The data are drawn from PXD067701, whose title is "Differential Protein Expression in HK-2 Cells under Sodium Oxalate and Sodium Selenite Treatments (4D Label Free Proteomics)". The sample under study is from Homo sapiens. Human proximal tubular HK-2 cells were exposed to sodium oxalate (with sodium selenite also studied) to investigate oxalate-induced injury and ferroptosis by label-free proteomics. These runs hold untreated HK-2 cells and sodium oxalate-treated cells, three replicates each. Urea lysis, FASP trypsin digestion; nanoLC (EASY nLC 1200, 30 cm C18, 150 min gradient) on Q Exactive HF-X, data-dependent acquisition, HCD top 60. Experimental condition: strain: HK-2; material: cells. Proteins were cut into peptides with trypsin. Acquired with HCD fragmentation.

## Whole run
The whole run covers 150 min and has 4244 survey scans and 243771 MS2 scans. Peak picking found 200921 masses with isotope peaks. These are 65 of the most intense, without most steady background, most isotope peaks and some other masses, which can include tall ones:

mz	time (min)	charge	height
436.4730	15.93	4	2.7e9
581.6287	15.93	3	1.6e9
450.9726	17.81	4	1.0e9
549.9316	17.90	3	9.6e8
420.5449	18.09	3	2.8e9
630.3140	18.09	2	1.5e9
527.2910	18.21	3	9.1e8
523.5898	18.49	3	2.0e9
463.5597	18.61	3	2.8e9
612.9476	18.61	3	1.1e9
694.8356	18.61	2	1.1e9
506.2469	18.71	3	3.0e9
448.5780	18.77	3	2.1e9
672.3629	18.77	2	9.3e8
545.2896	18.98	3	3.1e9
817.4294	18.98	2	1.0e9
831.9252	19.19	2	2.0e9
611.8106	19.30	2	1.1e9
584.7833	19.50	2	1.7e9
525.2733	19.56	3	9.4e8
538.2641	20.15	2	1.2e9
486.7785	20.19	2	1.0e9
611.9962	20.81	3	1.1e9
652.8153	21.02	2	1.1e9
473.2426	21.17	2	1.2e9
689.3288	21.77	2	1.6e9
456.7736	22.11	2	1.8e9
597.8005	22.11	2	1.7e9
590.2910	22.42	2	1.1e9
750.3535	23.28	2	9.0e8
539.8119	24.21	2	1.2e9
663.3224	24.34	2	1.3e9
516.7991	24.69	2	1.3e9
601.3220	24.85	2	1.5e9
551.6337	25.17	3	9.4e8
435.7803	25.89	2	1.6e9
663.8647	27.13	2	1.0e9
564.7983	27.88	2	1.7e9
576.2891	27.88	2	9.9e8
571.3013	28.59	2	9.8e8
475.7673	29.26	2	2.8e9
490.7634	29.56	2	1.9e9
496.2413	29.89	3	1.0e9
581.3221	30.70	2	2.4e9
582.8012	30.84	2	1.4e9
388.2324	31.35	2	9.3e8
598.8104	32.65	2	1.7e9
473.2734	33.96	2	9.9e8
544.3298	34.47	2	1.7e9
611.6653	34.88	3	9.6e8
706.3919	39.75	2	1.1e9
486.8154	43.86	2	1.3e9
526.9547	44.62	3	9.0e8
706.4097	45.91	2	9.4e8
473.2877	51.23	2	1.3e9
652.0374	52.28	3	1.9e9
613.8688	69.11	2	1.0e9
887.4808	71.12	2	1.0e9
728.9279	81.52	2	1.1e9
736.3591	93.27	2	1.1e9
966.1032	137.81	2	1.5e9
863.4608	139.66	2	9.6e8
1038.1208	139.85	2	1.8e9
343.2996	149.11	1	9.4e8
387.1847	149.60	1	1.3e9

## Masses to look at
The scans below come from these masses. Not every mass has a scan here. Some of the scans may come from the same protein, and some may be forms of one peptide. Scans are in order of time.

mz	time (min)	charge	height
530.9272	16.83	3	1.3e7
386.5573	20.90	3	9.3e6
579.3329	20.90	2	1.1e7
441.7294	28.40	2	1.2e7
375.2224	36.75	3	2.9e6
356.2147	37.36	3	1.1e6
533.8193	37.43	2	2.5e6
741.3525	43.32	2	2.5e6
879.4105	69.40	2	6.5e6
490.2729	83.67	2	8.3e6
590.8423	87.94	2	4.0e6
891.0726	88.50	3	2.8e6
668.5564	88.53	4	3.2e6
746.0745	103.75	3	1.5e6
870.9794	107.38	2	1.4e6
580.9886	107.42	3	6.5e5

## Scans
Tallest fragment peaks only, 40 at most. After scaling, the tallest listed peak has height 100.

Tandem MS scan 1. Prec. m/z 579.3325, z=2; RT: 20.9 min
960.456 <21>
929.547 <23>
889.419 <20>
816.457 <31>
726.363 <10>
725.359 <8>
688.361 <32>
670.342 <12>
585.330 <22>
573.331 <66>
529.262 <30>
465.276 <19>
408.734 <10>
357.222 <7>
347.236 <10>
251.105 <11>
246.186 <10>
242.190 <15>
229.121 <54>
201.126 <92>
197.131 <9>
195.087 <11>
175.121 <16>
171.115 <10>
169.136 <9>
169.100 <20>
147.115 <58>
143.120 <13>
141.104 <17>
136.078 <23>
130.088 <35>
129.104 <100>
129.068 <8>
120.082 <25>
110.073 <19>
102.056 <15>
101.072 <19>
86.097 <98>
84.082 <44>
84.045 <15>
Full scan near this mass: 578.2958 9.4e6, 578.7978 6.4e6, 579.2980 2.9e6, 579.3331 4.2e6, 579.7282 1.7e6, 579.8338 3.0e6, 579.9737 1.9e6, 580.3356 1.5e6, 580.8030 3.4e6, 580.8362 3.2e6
Matches:
1. DILKDPETVK (very strong, 99%)
From: Exportin-1 (XPO1, O14980)
Peak assignments: y1 (147.115) | y2 (246.186) | y3 (347.236) | y5 (573.331) | y6 (688.361) | y7 (816.457) | y7^2 (408.734) | y8 (929.547) | y8^2 (465.276) | b2 (229.121) | b5 (585.330) | y1-H2O (129.104) | y1-NH3 (130.088) | y6-H2O (670.342) | a2 (201.126) | internal LK (242.190) | imm E-H2O (84.045) | imm K-NH3 (84.082) | imm L/I (86.097) | imm E (102.056)

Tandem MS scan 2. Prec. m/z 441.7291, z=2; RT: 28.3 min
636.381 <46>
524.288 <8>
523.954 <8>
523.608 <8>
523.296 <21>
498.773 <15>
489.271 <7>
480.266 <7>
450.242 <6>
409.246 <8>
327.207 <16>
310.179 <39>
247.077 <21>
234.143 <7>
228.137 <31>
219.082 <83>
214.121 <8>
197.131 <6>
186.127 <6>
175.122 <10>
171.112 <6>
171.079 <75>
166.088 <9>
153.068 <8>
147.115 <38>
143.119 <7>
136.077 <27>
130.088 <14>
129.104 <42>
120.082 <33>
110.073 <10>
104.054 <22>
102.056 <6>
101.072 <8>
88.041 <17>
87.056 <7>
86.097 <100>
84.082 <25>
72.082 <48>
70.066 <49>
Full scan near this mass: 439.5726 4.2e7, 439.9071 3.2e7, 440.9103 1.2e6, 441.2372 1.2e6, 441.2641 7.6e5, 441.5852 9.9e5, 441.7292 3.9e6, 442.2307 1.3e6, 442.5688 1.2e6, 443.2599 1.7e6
Matches:
1. DMLNVYK (very strong, 99%)
From: Exportin-1 (XPO1, O14980)
Peak assignments: y1 (147.115) | y2 (310.179) | y3 (409.246) | y4 (523.296) | y5 (636.381) | b2 (247.077) | y1-H2O (129.104) | y1-NH3 (130.088) | a1 (88.041) | a2 (219.082) | internal NV-CO (186.127) | internal NV (214.121) | internal LN (228.137) | internal LNV (327.207) | imm V (72.082) | imm K-NH3 (84.082) | imm L/I (86.097) | imm N (87.056) | imm M (104.054) | imm Y (136.077)

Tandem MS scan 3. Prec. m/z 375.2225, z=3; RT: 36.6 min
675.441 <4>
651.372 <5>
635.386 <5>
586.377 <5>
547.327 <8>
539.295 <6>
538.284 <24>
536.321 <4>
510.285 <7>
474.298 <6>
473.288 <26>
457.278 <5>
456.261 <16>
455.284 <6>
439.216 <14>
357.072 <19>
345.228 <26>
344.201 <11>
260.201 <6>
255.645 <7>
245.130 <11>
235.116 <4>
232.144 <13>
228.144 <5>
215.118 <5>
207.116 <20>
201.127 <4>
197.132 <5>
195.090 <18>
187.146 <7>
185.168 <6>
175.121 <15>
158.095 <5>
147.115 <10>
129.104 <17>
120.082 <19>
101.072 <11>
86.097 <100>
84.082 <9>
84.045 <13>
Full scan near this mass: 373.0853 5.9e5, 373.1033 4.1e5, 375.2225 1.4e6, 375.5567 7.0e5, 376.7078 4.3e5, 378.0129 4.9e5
Matches:
1. GHPFVIQLGR (very strong, 99%)
From: Exportin-1 (XPO1, O14980)
Peak assignments: y1 (175.121) | y2 (232.144) | y3 (345.228) | y4 (473.288) | y5 (586.377) | b2 (195.090) | b4 (439.216) | b5 (538.284) | b6 (651.372) | y1-NH3 (158.095) | y2-NH3 (215.118) | y4-NH3 (456.261) | internal PF (245.130) | internal PFV (344.201) | imm Q-NH3 (84.045) | imm L/I (86.097) | imm Q (101.072) | imm F (120.082)

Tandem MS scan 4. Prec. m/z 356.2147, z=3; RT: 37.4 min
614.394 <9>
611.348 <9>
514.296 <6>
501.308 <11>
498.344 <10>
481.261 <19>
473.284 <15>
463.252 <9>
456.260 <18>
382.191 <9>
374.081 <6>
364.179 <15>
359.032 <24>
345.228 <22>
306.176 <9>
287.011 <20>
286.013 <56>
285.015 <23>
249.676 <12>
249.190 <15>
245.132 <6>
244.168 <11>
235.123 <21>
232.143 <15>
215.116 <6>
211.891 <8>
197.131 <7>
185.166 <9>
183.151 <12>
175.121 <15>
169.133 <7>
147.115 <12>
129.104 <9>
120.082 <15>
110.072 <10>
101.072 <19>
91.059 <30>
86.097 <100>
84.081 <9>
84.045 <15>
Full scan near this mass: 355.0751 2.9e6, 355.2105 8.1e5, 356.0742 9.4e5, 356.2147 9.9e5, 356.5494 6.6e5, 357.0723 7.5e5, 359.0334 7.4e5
Compared with scan 3, this peptide measures about 57.02 Da lighter. Shared peaks include that scan's y1, y2, y3 and y4. Moved by the same mass: scan 3's b4 to 382.191 (b3 here), b5 to 481.261 (b4 here).
Matches:
1. HPFVIQLGR (very strong, 99%)
From: Exportin-1 (XPO1, O14980)
Peak assignments: y1 (175.121) | y2 (232.143) | y3 (345.228) | y4 (473.284) | b2 (235.123) | b3 (382.191) | b4 (481.261) | y2-NH3 (215.116) | y4-NH3 (456.260) | b3-H2O (364.179) | b4-H2O (463.252) | internal PF (245.132) | imm Q-NH3 (84.045) | imm L/I (86.097) | imm Q (101.072) | imm H (110.072) | imm F (120.082)

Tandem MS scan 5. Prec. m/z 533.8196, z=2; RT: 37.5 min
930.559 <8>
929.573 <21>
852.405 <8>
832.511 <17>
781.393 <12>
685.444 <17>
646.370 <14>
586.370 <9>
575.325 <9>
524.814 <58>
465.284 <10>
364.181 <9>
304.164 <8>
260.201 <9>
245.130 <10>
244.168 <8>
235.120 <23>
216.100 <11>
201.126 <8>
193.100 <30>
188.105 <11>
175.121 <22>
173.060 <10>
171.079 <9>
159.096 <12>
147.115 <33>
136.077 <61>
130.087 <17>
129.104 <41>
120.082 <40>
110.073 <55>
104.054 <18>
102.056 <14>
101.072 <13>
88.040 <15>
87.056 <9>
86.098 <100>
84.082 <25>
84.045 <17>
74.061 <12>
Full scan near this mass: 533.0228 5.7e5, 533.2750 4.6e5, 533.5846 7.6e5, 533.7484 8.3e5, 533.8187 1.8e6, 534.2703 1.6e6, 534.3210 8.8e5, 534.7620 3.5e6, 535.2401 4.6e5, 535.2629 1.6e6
Matches:
1. HPFVIQLGR (very strong, 99%)
From: Exportin-1 (XPO1, O14980)
Peak assignments: y1 (175.121) | y5 (586.370) | y6 (685.444) | y7 (832.511) | y8 (929.573) | y8^2 (465.284) | b2 (235.120) | b3-H2O (364.181) | prec-H2O^2 (524.814) | internal PF (245.130) | imm Q-NH3 (84.045) | imm L/I (86.098) | imm Q (101.072) | imm H (110.073) | imm F (120.082)

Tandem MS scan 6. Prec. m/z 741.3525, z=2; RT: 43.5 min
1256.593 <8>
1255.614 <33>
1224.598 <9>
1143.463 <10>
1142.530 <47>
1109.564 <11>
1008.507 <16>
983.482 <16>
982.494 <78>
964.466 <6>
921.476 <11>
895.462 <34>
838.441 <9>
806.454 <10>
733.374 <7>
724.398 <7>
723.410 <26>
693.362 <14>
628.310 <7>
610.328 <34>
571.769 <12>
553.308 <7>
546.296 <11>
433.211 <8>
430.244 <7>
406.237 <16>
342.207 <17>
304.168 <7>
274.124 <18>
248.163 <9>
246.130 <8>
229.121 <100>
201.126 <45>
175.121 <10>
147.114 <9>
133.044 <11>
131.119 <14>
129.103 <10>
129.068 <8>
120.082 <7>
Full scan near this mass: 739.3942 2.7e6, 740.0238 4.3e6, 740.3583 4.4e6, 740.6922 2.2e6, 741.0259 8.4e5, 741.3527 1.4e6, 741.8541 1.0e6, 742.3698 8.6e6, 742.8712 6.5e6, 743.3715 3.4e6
Matches:
1. AGEDTSDLFLEER (very strong, 99%)
From: Exportin-1 (XPO1, O14980)
Peak assignments: y1 (175.121) | y2 (304.168) | y3 (433.211) | y4 (546.296) | y5 (693.362) | y6 (806.454) | y7 (921.476) | y8 (1008.507) | y9 (1109.564) | y10 (1224.598) | b2 (129.068) | imm F (120.082)

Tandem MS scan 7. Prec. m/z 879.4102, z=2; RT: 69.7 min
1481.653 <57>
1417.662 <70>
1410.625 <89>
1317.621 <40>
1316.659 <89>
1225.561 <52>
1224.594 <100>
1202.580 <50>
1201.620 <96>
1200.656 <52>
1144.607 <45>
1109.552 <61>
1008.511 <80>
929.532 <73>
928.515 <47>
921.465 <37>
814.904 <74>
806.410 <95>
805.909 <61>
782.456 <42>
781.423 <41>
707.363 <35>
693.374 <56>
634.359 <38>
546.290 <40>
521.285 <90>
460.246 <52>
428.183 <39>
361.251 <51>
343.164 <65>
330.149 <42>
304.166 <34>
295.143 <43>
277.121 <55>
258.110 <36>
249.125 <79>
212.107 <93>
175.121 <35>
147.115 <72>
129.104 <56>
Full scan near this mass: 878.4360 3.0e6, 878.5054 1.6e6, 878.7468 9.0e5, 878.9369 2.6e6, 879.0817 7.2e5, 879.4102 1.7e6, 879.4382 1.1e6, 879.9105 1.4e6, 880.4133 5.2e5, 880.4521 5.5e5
Relative to scan 6, this peptide measures about 276.12 Da heavier. Shared peaks include scan 6's y1, y2, y4, y5, y7, y8, y9 and y10.
Matches:
1. EFAGEDTSDLFLEER (very strong, 99%)
From: Exportin-1 (XPO1, O14980)
Peak assignments: y1 (175.121) | y2 (304.166) | y4 (546.290) | y5 (693.374) | y7 (921.465) | y8 (1008.511) | y9 (1109.552) | y10 (1224.594) | y12 (1410.625) | y13 (1481.653) | b2 (277.121) | b3-H2O (330.149) | a2 (249.125) | internal AGE (258.110)

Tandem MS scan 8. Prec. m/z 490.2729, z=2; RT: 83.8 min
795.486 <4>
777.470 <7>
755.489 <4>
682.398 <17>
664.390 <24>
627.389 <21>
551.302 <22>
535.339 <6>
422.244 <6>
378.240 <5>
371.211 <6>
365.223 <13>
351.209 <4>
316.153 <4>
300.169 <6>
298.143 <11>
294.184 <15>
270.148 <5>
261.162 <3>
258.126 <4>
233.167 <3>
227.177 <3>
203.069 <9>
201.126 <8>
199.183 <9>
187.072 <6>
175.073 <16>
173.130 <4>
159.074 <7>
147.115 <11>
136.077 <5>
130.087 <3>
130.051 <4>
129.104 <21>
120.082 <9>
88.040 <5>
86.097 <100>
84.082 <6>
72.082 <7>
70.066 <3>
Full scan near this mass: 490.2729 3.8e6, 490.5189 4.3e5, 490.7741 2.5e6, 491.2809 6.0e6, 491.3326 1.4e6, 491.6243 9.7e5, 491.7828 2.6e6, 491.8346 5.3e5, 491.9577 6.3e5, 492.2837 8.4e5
Matches:
1. DSIIWAFK (very strong, 99%)
From: Exportin-1 (XPO1, O14980)
Peak assignments: y1 (147.115) | y2 (294.184) | y3 (365.223) | y4 (551.302) | y5 (664.390) | y6 (777.470) | b2 (203.069) | b3 (316.153) | y1-H2O (129.104) | y1-NH3 (130.087) | b3-H2O (298.143) | a1 (88.040) | a2 (175.073) | internal SI-CO (173.130) | internal II-CO (199.183) | internal SI (201.126) | internal II (227.177) | internal WA (258.126) | internal IWA (371.211) | imm K-NH3 (84.082) | imm L/I (86.097) | imm F (120.082)

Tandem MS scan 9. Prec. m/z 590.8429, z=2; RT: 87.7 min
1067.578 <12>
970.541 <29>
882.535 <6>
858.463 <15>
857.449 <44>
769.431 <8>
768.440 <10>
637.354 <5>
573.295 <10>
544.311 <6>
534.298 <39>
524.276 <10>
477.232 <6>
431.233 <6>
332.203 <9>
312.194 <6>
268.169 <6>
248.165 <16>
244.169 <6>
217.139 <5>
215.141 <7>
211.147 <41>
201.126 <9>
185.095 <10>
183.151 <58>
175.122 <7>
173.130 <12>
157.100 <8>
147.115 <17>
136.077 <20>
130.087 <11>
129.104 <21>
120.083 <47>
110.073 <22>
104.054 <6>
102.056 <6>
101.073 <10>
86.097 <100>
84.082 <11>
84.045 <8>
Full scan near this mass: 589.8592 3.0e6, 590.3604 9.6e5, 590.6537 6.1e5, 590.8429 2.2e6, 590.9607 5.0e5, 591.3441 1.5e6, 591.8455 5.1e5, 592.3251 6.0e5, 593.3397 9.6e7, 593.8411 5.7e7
Matches:
1. IPLGYIFETK (very strong, 99%)
From: Exportin-1 (XPO1, O14980)
Peak assignments: y1 (147.115) | y2 (248.165) | y4 (524.276) | y5 (637.354) | y7 (857.449) | y8 (970.541) | y9 (1067.578) | y9^2 (534.298) | b2 (211.147) | b5 (544.311) | y1-H2O (129.104) | y1-NH3 (130.087) | a2 (183.151) | internal PLG (268.169) | internal PLGY (431.233) | imm E-H2O (84.045) | imm K-NH3 (84.082) | imm L/I (86.097) | imm E (102.056) | imm F (120.083) | imm Y (136.077)

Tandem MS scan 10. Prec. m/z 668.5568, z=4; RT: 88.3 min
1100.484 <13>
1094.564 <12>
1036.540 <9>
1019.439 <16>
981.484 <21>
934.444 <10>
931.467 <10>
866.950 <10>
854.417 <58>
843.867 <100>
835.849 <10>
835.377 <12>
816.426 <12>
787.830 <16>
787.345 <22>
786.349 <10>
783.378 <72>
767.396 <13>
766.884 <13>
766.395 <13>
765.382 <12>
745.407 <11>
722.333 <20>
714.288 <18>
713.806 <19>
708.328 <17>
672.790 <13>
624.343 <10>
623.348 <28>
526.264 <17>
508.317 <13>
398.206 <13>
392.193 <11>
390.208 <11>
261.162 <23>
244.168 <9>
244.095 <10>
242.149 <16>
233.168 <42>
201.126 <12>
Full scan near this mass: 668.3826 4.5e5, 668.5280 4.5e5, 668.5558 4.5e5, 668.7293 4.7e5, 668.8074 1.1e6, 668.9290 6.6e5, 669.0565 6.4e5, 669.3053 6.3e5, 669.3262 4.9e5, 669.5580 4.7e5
Matches:
1. LFEFMHETHDGVQDMAC(+57.02)DTFIK (strong, 90%)
From: Exportin-1 (XPO1, O14980)
Peak assignments: y4 (508.317) | y5 (623.348) | y6 (783.378) | y6^2 (392.193) | y7 (854.417) | y9 (1100.484) | b2 (261.162) | b3 (390.208) | b11^2 (672.790) | b12^2 (722.333) | b13^2 (786.349) | b14^2 (843.867) | a2 (233.168) | internal QD (244.095)

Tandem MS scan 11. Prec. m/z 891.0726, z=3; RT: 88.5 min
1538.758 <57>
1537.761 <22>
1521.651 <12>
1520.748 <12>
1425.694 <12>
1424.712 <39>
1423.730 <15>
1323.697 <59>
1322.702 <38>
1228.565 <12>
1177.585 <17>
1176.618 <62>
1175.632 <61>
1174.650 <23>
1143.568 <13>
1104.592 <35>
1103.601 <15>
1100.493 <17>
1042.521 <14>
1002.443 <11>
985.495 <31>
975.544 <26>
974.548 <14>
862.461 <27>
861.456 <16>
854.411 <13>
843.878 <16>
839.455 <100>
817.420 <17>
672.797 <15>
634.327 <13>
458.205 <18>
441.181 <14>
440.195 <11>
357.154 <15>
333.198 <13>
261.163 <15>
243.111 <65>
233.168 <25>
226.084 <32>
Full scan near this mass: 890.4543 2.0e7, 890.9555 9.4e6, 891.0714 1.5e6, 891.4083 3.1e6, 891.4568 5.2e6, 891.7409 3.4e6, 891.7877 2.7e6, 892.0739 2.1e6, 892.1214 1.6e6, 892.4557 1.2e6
The same neutral mass as scan 10, at another charge and at about the same time. Shared peaks include scan 10's b2, b11^2, b14^2, y7 and y9.
Matches:
1. LFEFMHETHDGVQDMAC(+57.02)DTFIK (strong, 90%)
From: Exportin-1 (XPO1, O14980)
Peak assignments: y7 (854.411) | y9 (1100.493) | y10 (1228.565) | y17^2 (1002.443) | b2 (261.163) | b11^2 (672.797) | b14^2 (843.878) | a2 (233.168)

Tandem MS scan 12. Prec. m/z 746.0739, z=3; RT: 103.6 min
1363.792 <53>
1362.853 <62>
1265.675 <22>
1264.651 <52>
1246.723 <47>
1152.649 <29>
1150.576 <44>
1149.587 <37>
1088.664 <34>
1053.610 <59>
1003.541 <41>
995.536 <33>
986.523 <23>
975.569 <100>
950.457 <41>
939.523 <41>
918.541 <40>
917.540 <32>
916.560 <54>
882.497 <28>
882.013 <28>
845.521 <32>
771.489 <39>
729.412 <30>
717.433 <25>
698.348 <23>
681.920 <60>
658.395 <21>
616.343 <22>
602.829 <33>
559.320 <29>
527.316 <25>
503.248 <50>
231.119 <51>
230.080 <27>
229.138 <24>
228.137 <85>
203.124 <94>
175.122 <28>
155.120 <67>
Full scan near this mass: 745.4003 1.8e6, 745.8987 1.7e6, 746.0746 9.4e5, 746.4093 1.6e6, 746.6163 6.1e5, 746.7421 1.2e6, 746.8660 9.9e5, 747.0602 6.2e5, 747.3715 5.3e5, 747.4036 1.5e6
Matches:
1. VMENSQNAPLVHATLETLLR (strong, 90%)
From: Exportin-1 (XPO1, O14980)
Peak assignments: y1 (175.122) | y7 (845.521) | y8 (916.560) | y9 (1053.610) | y9^2 (527.316) | y12 (1362.853) | y12^2 (681.920) | y13^2 (717.433) | y16^2 (882.013) | y18^2 (1003.541) | b2 (231.119) | a2 (203.124)

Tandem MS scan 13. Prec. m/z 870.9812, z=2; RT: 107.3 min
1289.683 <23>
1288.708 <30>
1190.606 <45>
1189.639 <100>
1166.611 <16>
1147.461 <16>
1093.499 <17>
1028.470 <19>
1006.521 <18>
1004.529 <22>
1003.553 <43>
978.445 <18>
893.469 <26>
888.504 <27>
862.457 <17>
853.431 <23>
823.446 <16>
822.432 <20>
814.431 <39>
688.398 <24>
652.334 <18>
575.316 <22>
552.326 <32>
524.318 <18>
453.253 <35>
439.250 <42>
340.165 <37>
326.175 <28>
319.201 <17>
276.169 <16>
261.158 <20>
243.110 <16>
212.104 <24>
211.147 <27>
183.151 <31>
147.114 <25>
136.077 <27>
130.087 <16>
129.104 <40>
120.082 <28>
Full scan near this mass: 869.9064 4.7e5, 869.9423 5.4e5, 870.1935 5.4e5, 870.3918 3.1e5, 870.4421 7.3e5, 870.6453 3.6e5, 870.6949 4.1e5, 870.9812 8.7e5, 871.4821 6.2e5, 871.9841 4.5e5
Matches:
1. LPNQVWDSIIQQATK (very strong, 99%)
From: Exportin-1 (XPO1, O14980)
Peak assignments: y1 (147.114) | y3 (319.201) | y5 (575.316) | y6 (688.398) | y8 (888.504) | y9 (1003.553) | y10 (1189.639) | y11 (1288.708) | y14^2 (814.431) | b2 (211.147) | b4 (453.253) | b5 (552.326) | b7 (853.431) | b10 (1166.611) | y1-H2O (129.104) | y1-NH3 (130.087) | a2 (183.151) | prec-NH3^2 (862.457) | internal PN (212.104) | internal NQ (243.110) | internal PNQ (340.165)

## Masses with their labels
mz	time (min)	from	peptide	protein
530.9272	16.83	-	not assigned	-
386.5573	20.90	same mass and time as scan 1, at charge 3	DILKDPETVK	XPO1
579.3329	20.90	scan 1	DILKDPETVK	XPO1
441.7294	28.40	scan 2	DMLNVYK	XPO1
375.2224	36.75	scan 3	GHPFVIQLGR	XPO1
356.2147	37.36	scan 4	HPFVIQLGR	XPO1
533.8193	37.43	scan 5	HPFVIQLGR	XPO1
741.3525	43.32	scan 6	AGEDTSDLFLEER	XPO1
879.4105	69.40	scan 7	EFAGEDTSDLFLEER	XPO1
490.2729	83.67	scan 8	DSIIWAFK	XPO1
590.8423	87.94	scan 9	IPLGYIFETK	XPO1
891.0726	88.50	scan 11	LFEFMHETHDGVQDMAC(+57.02)DTFIK	XPO1
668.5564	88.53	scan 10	LFEFMHETHDGVQDMAC(+57.02)DTFIK	XPO1
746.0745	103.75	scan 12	VMENSQNAPLVHATLETLLR	XPO1
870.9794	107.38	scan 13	LPNQVWDSIIQQATK	XPO1
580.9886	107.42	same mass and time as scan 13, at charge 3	LPNQVWDSIIQQATK	XPO1

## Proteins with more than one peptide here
- Scans 1, 2, 3, 4, 5, 6, 7, 8, 9, 10, 11, 12 and 13: 11 peptides of Exportin-1 (XPO1, O14980). These scans cover residues 212-231, 236-245, 569-590, 660-674, 677-686, 703-712, 716-722, 876-883 and 1024-1038 of its 1071 residues.